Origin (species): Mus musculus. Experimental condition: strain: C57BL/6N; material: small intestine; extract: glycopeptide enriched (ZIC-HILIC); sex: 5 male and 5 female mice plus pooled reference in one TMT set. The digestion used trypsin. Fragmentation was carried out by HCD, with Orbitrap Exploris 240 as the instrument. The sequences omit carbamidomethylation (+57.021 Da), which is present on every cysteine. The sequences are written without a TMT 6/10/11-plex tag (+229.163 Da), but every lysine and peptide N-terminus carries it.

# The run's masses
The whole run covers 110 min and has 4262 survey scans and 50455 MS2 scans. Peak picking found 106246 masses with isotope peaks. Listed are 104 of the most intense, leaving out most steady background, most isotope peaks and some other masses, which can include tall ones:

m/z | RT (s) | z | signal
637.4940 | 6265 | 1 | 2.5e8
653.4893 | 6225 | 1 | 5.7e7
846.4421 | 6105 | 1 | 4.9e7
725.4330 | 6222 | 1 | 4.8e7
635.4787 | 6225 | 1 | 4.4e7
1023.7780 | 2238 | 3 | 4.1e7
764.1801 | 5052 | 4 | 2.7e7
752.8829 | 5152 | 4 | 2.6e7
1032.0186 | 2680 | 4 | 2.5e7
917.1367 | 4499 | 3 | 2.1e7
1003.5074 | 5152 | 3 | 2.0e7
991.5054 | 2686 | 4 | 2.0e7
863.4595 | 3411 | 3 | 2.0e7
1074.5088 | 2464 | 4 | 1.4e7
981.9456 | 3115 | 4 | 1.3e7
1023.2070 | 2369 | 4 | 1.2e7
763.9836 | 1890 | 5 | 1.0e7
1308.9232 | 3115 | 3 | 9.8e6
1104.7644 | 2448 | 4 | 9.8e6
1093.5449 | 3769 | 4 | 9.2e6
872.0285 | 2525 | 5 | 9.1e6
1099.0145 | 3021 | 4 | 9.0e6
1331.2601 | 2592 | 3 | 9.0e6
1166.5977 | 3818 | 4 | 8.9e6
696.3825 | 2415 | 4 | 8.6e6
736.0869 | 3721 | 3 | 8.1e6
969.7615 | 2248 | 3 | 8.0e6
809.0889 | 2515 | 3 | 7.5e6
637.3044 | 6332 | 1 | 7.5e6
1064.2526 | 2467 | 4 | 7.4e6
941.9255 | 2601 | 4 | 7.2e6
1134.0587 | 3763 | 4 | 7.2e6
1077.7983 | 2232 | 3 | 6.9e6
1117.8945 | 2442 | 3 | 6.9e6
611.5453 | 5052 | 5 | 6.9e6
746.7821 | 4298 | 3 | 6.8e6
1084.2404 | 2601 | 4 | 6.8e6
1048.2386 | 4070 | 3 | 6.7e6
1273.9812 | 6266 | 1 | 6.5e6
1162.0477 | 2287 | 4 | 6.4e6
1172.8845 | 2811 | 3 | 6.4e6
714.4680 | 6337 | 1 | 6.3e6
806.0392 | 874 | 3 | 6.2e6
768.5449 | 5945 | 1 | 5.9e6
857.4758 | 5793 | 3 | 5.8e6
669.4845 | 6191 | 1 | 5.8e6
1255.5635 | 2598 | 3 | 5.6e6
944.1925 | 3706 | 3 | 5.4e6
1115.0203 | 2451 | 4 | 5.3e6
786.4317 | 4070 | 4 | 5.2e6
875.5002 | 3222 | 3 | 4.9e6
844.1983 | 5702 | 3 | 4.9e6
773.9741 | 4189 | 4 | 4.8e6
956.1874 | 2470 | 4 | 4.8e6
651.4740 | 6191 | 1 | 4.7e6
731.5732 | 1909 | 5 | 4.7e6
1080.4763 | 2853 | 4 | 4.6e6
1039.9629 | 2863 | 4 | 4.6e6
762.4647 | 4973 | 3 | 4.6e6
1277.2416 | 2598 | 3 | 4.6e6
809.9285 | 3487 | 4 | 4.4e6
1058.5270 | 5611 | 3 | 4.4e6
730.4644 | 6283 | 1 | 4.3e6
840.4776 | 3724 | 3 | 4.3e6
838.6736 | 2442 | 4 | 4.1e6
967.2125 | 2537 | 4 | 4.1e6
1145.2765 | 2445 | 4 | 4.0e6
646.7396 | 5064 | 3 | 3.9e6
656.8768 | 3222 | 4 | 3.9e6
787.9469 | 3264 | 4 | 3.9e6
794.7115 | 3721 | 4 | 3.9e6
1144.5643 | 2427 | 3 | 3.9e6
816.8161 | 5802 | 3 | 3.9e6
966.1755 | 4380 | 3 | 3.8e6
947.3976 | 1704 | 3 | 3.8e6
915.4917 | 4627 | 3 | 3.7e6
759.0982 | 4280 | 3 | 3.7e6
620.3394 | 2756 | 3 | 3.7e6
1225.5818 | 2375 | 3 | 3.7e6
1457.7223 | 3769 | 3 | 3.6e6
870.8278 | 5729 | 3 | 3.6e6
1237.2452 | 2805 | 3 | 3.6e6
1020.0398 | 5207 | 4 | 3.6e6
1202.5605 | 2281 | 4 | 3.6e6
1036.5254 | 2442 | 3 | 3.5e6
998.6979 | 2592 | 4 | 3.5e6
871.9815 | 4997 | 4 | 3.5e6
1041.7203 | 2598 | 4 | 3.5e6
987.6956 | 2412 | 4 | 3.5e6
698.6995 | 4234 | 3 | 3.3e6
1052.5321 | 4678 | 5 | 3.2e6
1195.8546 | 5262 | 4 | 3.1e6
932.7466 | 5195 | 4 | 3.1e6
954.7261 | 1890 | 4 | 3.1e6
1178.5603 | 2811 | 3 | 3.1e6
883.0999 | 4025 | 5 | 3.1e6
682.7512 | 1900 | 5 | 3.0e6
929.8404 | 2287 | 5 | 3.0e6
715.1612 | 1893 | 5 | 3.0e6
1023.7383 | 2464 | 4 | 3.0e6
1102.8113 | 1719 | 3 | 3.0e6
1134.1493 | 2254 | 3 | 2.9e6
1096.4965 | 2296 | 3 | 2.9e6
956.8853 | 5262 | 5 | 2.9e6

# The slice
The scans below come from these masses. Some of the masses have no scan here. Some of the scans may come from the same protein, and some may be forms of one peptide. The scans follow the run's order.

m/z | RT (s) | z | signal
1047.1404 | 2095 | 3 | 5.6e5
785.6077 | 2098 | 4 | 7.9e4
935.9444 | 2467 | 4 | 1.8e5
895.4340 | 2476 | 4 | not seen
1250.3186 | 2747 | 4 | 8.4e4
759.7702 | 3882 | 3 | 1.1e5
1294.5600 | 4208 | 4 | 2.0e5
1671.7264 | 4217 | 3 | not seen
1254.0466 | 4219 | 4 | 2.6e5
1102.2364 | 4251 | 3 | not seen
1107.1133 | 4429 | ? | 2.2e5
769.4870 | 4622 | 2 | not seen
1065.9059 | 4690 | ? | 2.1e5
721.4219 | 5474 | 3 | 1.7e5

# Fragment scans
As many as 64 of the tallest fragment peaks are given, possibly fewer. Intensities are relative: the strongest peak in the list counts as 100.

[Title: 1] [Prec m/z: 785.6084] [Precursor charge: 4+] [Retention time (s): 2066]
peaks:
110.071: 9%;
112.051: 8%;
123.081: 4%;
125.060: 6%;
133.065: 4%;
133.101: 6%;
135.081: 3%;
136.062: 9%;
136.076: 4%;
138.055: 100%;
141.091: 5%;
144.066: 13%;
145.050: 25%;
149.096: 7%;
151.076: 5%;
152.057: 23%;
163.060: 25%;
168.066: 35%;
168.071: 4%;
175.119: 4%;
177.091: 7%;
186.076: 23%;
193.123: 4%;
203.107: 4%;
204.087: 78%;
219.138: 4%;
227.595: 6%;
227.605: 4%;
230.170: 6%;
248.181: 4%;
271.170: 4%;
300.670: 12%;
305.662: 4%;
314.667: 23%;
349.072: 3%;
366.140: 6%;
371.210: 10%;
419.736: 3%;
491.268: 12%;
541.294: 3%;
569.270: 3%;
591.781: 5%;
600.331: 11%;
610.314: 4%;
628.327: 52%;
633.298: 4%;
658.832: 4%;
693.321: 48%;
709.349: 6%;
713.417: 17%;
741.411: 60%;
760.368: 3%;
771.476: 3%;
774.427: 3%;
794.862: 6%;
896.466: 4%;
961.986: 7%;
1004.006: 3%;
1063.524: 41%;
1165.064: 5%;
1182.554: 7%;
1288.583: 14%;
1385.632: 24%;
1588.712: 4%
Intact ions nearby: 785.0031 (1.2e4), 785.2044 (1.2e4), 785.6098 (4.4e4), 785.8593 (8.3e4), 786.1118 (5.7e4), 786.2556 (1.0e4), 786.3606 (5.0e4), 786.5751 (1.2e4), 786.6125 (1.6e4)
Putative peptide: SSSHLPPSSYFNASGR plus an N-glycan near 1216 Da; its composition is open
Certainty: 90%
Protein: Tripeptidyl-peptidase 1 (Tpp1, O89023)
Labelled peaks: 175.119 y1, 1182.554 y11, 591.781 y11(2+), 760.368 y14(2+), 491.268 b3, 628.327 b4, 314.667 b4(2+), 741.411 b5, 371.210 b5(2+), 419.736 b6(2+), 610.314 b4-H2O, 305.662 b4-H2O(2+), 600.331 a4, 713.417 a5, 138.055 ox HexNAc fragment, 144.066 ox HexNAc fragment, 168.066 ox HexNAc-2H2O, 186.076 ox HexNAc-H2O, 204.087 ox HexNAc, 366.140 ox HexHexNAc, 709.349 Y1(3+), 961.986 Y0(2+), 1063.524 Y1(2+), 1165.064 Y2(2+), 110.071 imm H, 136.076 imm Y, 230.170 whole tag

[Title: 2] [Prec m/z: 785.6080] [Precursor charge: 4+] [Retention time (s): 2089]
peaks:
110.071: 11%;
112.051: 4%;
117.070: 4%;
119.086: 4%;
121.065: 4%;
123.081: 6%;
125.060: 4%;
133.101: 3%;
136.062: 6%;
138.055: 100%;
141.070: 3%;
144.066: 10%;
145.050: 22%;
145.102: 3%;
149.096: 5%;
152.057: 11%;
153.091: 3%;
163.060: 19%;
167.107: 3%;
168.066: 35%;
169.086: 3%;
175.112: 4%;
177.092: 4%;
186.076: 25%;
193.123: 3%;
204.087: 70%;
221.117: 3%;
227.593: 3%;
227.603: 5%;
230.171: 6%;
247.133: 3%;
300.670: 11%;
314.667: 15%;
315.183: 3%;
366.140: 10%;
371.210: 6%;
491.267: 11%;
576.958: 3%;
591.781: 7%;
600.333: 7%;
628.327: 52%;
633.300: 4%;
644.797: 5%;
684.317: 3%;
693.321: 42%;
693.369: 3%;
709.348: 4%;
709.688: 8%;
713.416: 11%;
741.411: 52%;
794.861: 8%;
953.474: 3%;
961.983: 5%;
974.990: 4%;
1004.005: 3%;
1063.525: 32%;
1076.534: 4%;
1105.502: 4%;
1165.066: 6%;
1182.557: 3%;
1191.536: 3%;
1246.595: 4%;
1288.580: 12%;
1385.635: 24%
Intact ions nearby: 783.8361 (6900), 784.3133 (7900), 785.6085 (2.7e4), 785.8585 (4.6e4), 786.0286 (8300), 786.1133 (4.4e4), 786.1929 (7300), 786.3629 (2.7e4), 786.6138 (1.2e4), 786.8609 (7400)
Putative peptide: SSSHLPPSSYFNASGR plus an N-glycan near 1216 Da; its composition is open
Certainty: 90%
Protein: Tripeptidyl-peptidase 1 (Tpp1, O89023)
Labelled peaks: 1182.557 y11, 591.781 y11(2+), 491.267 b3, 628.327 b4, 314.667 b4(2+), 741.411 b5, 371.210 b5(2+), 600.333 a4, 713.416 a5, 138.055 ox HexNAc fragment, 144.066 ox HexNAc fragment, 168.066 ox HexNAc-2H2O, 186.076 ox HexNAc-H2O, 204.087 ox HexNAc, 366.140 ox HexHexNAc, 709.348 Y1(3+), 961.983 Y0(2+), 1063.525 Y1(2+), 1165.066 Y2(2+), 110.071 imm H, 230.171 whole tag, 709.688 Y1(3+)+i

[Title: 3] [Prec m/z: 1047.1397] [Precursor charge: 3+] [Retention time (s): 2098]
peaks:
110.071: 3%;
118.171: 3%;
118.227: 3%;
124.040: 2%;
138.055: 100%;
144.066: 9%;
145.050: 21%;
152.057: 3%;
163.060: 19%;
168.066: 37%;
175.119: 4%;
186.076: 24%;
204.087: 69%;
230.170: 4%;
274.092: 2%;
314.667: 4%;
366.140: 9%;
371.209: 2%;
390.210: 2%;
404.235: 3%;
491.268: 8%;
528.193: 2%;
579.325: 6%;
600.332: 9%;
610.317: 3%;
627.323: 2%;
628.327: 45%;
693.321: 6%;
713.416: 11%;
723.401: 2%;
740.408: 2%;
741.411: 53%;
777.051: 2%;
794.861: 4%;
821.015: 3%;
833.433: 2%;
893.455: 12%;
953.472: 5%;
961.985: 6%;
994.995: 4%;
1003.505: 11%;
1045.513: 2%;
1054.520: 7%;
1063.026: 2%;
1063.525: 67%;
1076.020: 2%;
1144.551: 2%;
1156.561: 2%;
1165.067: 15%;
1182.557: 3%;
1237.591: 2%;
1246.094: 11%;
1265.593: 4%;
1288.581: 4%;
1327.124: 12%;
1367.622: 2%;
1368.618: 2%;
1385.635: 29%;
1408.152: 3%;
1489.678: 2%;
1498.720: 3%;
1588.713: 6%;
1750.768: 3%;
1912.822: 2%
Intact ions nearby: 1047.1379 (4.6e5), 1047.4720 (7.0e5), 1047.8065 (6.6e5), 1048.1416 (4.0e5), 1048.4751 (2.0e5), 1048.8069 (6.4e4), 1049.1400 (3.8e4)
Putative peptide: SSSHLPPSSYFNASGR carrying about 1216 Da of N-glycan of unsettled composition
Certainty: 90%
Protein: Tripeptidyl-peptidase 1 (Tpp1, O89023)
Labelled peaks: 175.119 y1, 390.210 y4, 1182.557 y11, 404.235 b2, 491.268 b3, 628.327 b4, 314.667 b4(2+), 741.411 b5, 371.209 b5(2+), 610.317 b4-H2O, 723.401 b5-H2O, 600.332 a4, 713.416 a5, 138.055 ox HexNAc fragment, 144.066 ox HexNAc fragment, 168.066 ox HexNAc-2H2O, 186.076 ox HexNAc-H2O, 204.087 ox HexNAc, 366.140 ox HexHexNAc, 528.193 ox Hex2HexNAc, 777.051 Y2(3+), 961.985 Y0(2+), 1063.525 Y1(2+), 1165.067 Y2(2+), 1246.094 Y3(2+), 1327.124 Y4(2+), 1408.152 Y5(2+), 110.071 imm H, 230.170 whole tag

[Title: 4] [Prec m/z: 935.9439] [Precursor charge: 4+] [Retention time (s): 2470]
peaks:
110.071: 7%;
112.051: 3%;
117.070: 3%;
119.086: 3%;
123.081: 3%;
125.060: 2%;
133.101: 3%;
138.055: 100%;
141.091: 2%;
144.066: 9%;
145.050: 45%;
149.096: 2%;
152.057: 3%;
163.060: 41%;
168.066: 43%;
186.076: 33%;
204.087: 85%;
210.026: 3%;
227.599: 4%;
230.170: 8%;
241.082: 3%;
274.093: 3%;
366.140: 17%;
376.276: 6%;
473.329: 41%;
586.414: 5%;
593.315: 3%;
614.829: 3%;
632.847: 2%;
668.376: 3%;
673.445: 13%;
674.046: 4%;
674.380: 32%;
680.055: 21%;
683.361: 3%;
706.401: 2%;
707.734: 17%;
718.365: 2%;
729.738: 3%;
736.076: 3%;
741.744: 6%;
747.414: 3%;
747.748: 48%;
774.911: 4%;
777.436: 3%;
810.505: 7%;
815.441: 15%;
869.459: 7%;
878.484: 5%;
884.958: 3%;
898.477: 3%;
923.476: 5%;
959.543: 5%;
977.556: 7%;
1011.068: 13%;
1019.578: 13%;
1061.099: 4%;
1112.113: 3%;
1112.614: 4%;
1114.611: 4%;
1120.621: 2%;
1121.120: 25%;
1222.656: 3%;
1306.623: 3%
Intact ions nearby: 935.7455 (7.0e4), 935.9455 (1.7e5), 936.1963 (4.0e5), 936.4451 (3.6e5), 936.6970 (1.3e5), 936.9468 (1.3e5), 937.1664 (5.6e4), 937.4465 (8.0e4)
Putative peptide: FSELATVHN(+1702.58)HSIPK
Certainty: 90%
Protein: Trehalase (Treh, Q9JLT2)
Labelled peaks: 376.276 y1, 473.329 y2, 586.414 y3, 673.445 y4, 810.505 y5, 593.315 b3, 706.401 b4, 777.436 b5, 878.484 b6, 977.556 b7, 1114.611 b8, 614.829 b9(2+), 683.361 b10(2+), 959.543 b7-H2O, 718.365 b11-NH3(2+), 774.911 b12-NH3(2+), 138.055 ox HexNAc fragment, 144.066 ox HexNAc fragment, 168.066 ox HexNAc-2H2O, 186.076 ox HexNAc-H2O, 204.087 ox HexNAc, 366.140 ox HexHexNAc, 680.055 Y0(3+), 747.748 Y1(3+), 815.441 Y2(3+), 869.459 Y3(3+), 923.476 Y4(3+), 1019.578 Y0(2+), 1121.120 Y1(2+), 1222.656 Y2(2+), 110.071 imm H, 230.170 whole tag

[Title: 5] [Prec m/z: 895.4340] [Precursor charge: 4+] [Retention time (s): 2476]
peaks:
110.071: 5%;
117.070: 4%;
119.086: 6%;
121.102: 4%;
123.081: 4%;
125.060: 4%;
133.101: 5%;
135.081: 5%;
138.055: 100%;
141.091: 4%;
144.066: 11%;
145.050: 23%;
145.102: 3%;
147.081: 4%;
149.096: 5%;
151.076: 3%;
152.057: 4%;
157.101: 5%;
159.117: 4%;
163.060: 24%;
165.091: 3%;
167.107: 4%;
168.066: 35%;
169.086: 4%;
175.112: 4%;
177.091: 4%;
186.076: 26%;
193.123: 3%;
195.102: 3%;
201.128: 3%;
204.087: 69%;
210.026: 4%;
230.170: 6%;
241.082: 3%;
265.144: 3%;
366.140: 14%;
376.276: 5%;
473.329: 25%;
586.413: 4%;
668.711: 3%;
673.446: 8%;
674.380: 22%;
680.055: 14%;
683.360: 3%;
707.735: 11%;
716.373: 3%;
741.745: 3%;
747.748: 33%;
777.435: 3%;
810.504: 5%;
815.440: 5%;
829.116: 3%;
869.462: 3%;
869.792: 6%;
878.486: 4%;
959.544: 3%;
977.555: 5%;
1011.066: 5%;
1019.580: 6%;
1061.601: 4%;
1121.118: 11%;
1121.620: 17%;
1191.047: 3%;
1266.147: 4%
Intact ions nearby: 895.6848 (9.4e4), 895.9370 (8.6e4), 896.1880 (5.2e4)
Putative peptide: FSELATVHNHSIPK carrying about 1541 Da of N-glycan of unsettled composition
Certainty: 90%
Protein: Trehalase (Treh, Q9JLT2)
Labelled peaks: 376.276 y1, 473.329 y2, 586.413 y3, 673.446 y4, 810.504 y5, 1061.601 y7, 777.435 b5, 878.486 b6, 977.555 b7, 683.360 b10(2+), 959.544 b7-H2O, 138.055 ox HexNAc fragment, 144.066 ox HexNAc fragment, 168.066 ox HexNAc-2H2O, 186.076 ox HexNAc-H2O, 204.087 ox HexNAc, 366.140 ox HexHexNAc, 680.055 Y0(3+), 747.748 Y1(3+), 815.440 Y2(3+), 869.462 Y3(3+), 1019.580 Y0(2+), 1121.118 Y1(2+), 110.071 imm H, 230.170 whole tag, 869.792 Y3(3+)+i, 1121.620 Y1(2+)+i

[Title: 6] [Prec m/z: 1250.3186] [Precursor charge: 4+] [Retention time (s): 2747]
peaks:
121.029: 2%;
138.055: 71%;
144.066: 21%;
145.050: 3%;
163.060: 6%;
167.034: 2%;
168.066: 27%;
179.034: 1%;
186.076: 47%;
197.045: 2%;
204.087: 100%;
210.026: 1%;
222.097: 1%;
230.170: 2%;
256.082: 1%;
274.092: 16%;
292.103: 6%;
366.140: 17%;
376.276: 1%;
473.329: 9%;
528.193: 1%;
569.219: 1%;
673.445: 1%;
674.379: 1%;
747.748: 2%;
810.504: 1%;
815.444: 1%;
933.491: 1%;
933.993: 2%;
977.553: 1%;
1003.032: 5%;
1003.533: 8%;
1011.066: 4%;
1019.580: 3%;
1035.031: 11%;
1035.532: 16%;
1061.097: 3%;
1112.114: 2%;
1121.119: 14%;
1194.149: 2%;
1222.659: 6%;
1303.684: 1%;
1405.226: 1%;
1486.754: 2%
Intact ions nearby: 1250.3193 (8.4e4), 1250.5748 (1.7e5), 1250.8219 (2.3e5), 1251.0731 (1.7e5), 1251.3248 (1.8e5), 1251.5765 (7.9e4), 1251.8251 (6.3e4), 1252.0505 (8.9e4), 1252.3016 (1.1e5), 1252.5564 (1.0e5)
Putative peptide: FSELATVHNHSIPK plus an N-glycan near 2960 Da; its composition is open
Certainty: 90%
Protein: Trehalase (Treh, Q9JLT2)
Labelled peaks: 376.276 y1, 473.329 y2, 673.445 y4, 810.504 y5, 977.553 b7, 138.055 ox HexNAc fragment, 144.066 ox HexNAc fragment, 168.066 ox HexNAc-2H2O, 186.076 ox HexNAc-H2O, 204.087 ox HexNAc, 274.092 ox NeuAc-H2O, 292.103 ox NeuAc, 366.140 ox HexHexNAc, 528.193 ox Hex2HexNAc, 747.748 Y1(3+), 815.444 Y2(3+), 1019.580 Y0(2+), 1121.119 Y1(2+), 1194.149 Y1+Fuc(2+), 1222.659 Y2(2+), 1303.684 Y3(2+), 230.170 whole tag

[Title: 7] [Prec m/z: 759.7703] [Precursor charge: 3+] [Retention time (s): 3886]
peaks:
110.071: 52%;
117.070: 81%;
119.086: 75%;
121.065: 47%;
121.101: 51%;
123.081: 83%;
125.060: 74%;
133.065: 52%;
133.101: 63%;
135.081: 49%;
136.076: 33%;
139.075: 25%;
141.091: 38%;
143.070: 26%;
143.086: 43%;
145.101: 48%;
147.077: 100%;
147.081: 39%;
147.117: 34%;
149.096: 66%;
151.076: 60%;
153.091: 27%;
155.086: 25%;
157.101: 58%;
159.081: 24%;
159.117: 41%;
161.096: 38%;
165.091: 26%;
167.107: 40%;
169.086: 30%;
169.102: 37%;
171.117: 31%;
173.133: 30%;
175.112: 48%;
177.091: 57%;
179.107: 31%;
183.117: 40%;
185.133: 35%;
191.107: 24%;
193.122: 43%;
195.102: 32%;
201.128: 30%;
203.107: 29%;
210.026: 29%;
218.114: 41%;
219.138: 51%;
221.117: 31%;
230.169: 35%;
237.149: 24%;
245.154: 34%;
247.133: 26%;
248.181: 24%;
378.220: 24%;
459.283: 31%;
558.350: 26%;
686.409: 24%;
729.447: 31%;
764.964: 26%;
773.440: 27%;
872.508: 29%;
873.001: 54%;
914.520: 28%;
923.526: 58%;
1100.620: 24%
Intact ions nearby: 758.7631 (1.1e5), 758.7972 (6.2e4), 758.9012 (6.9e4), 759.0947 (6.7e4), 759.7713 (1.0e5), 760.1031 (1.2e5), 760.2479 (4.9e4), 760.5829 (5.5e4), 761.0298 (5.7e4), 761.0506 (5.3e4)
Putative peptide: TQVQSVIDKASETLTAQ
Certainty: 99%
Protein: Apolipoprotein A-I (Apoa1, Q00623)
Labelled peaks: 147.077 y1, 218.114 y2, 459.283 b2, 558.350 b3, 686.409 b4, 773.440 b5, 872.508 b6, 1100.620 b8, 729.447 b9(2+), 764.964 b10(2+), 873.001 b12(2+), 923.526 b13(2+), 914.520 b13-H2O(2+)

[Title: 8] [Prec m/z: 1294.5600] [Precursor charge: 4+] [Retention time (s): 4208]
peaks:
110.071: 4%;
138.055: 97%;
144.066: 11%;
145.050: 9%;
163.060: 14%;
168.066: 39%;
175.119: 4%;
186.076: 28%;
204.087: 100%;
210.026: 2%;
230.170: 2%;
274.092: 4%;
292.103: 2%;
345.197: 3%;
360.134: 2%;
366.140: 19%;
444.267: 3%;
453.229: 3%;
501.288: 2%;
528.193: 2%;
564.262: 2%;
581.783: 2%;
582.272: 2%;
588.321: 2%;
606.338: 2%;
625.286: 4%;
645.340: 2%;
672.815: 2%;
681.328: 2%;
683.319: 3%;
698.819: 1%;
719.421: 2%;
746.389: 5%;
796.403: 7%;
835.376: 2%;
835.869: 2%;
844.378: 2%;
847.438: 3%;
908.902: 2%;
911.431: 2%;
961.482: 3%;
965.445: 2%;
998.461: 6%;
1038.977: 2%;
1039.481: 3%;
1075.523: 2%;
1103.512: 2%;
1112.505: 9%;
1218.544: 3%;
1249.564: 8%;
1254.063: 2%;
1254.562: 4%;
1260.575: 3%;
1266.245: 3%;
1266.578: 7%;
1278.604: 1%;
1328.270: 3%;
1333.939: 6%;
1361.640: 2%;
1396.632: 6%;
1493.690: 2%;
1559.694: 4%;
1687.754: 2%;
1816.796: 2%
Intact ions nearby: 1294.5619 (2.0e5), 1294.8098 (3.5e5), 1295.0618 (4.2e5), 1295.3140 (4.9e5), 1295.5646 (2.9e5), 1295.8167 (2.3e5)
Putative peptide: DVGSGTTNNSQACAQFLEQYFHNSDLTEFMR carrying about 1379 Da of N-glycan of unsettled composition
Certainty: 90%
Protein: Tripeptidyl-peptidase 1 (Tpp1, O89023)
Labelled peaks: 175.119 y1, 453.229 y3, 582.272 y4, 683.319 y5, 796.403 y6, 911.431 y7, 998.461 y8, 1112.505 y9, 1249.564 y10, 625.286 y10(2+), 1396.632 y11, 698.819 y11(2+), 1559.694 y12, 1687.754 y13, 844.378 y13(2+), 1816.796 y14, 908.902 y14(2+), 965.445 y15(2+), 1038.977 y16(2+), 1218.544 y19(2+), 1254.063 y20(2+), 345.197 b1, 444.267 b2, 501.288 b3, 588.321 b4, 645.340 b5, 746.389 b6, 847.438 b7, 961.482 b8, 1075.523 b9, 1361.640 b12, 564.262 y4-H2O, 835.376 y13-H2O(2+), 835.869 y13-NH3(2+), 138.055 ox HexNAc fragment, 144.066 ox HexNAc fragment, 168.066 ox HexNAc-2H2O, 186.076 ox HexNAc-H2O, 204.087 ox HexNAc, 366.140 ox HexHexNAc, 528.193 ox Hex2HexNAc, 1266.245 Y0(3+), 1333.939 Y1(3+), 360.134 QAC internal, 110.071 imm H, 230.170 whole tag, 1039.481 y16(2+)+i, 1254.562 y20(2+)+i, 1266.578 Y0(3+)+i

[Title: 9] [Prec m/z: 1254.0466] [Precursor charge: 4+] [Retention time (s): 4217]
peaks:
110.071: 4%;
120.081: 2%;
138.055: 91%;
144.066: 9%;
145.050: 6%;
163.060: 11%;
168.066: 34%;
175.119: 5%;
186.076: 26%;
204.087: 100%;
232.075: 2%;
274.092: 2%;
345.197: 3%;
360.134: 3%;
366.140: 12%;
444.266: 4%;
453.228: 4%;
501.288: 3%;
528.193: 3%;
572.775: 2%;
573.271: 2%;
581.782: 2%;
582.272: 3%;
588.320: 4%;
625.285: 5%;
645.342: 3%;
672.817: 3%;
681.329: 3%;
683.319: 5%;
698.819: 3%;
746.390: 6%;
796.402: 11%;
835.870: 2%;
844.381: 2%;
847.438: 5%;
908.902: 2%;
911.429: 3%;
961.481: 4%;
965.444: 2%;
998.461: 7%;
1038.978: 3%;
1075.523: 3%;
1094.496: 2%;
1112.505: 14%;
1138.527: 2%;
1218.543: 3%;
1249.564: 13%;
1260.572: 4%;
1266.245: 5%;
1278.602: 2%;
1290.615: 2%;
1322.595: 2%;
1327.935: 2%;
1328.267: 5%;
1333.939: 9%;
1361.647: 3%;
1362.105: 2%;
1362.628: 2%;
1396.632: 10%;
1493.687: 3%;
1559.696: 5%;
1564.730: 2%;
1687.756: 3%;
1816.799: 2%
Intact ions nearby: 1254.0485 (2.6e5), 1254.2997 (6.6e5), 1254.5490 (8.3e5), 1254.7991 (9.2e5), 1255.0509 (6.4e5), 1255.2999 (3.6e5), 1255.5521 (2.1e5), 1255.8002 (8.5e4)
Putative peptide: DVGSGTTN(+1216.42)NSQACAQFLEQYFHNSDLTEFMR
Certainty: 90%
Protein: Tripeptidyl-peptidase 1 (Tpp1, O89023)
Labelled peaks: 175.119 y1, 453.228 y3, 582.272 y4, 683.319 y5, 796.402 y6, 911.429 y7, 998.461 y8, 1112.505 y9, 1249.564 y10, 625.285 y10(2+), 1396.632 y11, 698.819 y11(2+), 1559.696 y12, 1687.756 y13, 844.381 y13(2+), 1816.799 y14, 908.902 y14(2+), 965.444 y15(2+), 1038.978 y16(2+), 1138.527 y18(2+), 1218.543 y19(2+), 345.197 b1, 444.266 b2, 501.288 b3, 588.320 b4, 645.342 b5, 746.390 b6, 847.438 b7, 961.481 b8, 1075.523 b9, 1290.615 b11, 1361.647 b12, 1094.496 y9-H2O, 835.870 y13-NH3(2+), 138.055 ox HexNAc fragment, 144.066 ox HexNAc fragment, 168.066 ox HexNAc-2H2O, 186.076 ox HexNAc-H2O, 204.087 ox HexNAc, 366.140 ox HexHexNAc, 528.193 ox Hex2HexNAc, 1266.245 Y0(3+), 1333.939 Y1(3+), 232.075 AC internal, 360.134 QAC internal, 110.071 imm H, 120.081 imm F

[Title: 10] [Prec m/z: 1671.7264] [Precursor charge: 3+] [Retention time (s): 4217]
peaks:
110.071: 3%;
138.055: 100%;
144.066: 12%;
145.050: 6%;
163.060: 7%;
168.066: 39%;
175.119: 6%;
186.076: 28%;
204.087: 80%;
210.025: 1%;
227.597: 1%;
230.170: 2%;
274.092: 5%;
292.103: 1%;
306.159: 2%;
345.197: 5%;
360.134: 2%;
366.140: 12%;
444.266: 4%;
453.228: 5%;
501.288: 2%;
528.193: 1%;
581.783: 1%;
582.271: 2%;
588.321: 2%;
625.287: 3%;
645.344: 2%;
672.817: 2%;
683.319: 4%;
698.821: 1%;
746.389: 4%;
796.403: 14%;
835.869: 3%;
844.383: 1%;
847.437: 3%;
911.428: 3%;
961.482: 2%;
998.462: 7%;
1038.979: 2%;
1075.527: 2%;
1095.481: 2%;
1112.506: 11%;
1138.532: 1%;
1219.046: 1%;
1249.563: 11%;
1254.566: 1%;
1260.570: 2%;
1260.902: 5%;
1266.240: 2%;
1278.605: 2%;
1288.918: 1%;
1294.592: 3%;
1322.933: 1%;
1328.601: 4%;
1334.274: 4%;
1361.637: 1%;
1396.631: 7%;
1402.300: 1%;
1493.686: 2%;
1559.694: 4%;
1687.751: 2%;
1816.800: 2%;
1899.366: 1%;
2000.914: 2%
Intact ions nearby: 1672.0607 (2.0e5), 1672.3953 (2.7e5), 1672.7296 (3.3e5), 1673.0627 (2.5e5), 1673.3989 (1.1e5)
Putative peptide: no confident match

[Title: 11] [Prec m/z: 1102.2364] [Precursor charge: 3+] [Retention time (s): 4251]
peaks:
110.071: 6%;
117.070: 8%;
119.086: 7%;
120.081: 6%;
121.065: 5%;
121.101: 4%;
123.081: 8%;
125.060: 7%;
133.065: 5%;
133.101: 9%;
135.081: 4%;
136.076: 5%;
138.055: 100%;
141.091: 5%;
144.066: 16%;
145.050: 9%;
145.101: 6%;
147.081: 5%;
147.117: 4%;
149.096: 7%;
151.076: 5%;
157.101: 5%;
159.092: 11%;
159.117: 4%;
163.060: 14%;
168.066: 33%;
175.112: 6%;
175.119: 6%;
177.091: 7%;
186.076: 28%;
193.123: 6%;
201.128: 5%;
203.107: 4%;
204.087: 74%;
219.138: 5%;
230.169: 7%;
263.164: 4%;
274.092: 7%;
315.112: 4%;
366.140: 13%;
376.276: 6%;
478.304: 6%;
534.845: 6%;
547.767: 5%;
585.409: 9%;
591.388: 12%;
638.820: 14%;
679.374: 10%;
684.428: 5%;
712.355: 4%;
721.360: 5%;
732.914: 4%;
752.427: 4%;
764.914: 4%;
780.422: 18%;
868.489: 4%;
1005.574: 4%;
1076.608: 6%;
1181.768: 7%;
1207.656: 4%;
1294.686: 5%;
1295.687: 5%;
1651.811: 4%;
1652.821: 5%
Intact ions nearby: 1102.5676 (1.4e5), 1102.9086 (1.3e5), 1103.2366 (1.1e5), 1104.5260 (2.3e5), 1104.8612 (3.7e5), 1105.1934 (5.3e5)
Putative peptide: ASPGHTPGCVTFVLNDQSMAFTGDALLIR
Certainty: 90%
Protein: Persulfide dioxygenase ETHE1, mitochondrial (Ethe1, Q9DCM0)
Labelled peaks: 175.119 y1, 585.409 y5, 1005.574 y9, 1076.608 y10, 1207.656 y11, 1294.686 y12, 1651.811 y15, 679.374 b5, 780.422 b6, 547.767 b9(2+), 721.360 b12(2+), 638.820 b11-H2O(2+), 712.355 b12-H2O(2+), 752.427 a6, 110.071 imm H, 120.081 imm F, 230.169 whole tag, 1295.687 y12+i, 1652.821 y15+i

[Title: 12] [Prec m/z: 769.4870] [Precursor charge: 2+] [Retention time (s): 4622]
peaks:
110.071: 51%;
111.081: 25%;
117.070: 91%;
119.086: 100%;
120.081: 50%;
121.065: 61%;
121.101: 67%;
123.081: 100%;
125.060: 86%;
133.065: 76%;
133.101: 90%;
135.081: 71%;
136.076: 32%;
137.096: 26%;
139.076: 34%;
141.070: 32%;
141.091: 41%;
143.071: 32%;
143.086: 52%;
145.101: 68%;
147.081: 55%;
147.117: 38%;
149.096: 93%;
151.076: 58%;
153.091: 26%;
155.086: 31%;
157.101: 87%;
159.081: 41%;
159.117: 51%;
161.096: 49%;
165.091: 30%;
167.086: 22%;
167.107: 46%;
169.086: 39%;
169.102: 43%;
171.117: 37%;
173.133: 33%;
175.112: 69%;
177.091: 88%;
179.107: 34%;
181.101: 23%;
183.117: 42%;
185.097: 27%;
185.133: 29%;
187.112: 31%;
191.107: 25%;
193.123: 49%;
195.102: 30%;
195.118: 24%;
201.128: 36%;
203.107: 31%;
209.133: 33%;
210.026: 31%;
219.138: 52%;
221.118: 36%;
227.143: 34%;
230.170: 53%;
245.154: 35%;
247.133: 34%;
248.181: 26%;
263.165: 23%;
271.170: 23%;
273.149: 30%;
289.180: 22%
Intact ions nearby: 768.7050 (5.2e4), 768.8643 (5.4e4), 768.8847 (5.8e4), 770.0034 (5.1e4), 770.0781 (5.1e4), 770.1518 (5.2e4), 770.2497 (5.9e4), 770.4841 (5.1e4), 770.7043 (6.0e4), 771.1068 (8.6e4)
Putative peptide: not identified

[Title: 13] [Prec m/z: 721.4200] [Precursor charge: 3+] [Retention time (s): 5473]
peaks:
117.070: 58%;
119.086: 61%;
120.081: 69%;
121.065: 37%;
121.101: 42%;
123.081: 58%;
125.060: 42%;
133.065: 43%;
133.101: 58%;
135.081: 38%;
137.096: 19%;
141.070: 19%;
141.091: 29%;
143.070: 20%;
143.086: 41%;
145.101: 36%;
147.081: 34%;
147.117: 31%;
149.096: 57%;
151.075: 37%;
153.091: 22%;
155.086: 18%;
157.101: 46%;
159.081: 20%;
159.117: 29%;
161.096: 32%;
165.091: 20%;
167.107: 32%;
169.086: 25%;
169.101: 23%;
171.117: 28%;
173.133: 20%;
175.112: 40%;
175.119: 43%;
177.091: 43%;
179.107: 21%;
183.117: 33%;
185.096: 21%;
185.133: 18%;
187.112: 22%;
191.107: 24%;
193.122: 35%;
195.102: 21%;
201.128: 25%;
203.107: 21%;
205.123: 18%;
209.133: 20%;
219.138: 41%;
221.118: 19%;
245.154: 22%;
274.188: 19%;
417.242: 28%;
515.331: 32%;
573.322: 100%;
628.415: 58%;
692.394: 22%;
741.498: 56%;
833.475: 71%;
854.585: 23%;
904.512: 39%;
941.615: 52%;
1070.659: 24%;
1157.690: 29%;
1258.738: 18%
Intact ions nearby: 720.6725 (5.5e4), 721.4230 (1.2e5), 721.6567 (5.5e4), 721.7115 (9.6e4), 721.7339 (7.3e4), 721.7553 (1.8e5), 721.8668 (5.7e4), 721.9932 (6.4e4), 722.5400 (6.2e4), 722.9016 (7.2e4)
Putative peptide: QSGAFLATSESLILQLVR
Certainty: 99%
Protein: Isochorismatase domain-containing protein 2A (Isoc2a, P85094)
Labelled peaks: 175.119 y1, 274.188 y2, 515.331 y4, 628.415 y5, 741.498 y6, 854.585 y7, 941.615 y8, 1070.659 y9, 1157.690 y10, 1258.738 y11, 573.322 b4, 833.475 b6, 904.512 b7, 120.081 imm F

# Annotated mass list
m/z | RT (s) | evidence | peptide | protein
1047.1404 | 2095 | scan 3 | SSSHLPPSSYFNASGR, glycosylated (about 1216 Da of glycan, composition uncertain) | Tpp1
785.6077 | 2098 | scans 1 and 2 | SSSHLPPSSYFNASGR, glycosylated (about 1216 Da of glycan, composition uncertain) | Tpp1
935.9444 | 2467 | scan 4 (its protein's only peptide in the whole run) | FSELATVHN(+1702.58)HSIPK | Treh (rests on one peptide)
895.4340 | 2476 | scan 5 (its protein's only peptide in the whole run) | FSELATVHNHSIPK with an N-glycan of about 1541 Da, composition not settled | Treh (rests on one peptide)
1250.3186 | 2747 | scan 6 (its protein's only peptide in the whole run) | FSELATVHNHSIPK plus an N-glycan near 2960 Da; its composition is open | Treh (rests on one peptide)
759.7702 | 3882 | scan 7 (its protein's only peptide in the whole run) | TQVQSVIDKASETLTAQ | Apoa1 (rests on one peptide)
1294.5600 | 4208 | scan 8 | DVGSGTTNNSQACAQFLEQYFHNSDLTEFMR plus an N-glycan near 1379 Da; its composition is open | Tpp1
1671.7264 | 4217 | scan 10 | unknown | -
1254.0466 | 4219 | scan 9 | DVGSGTTN(+1216.42)NSQACAQFLEQYFHNSDLTEFMR | Tpp1
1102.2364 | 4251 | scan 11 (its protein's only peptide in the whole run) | ASPGHTPGCVTFVLNDQSMAFTGDALLIR | Ethe1 (rests on one peptide)
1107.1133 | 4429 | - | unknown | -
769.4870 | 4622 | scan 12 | unknown | -
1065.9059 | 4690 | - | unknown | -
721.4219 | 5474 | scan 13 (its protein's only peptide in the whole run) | QSGAFLATSESLILQLVR | Isoc2a (rests on one peptide)

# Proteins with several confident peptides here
- Scans 1, 2, 3, 8 and 9: 2 peptides of Tripeptidyl-peptidase 1 (Tpp1, O89023). These scans cover residues 214-244 and 431-446 of its 562 residues.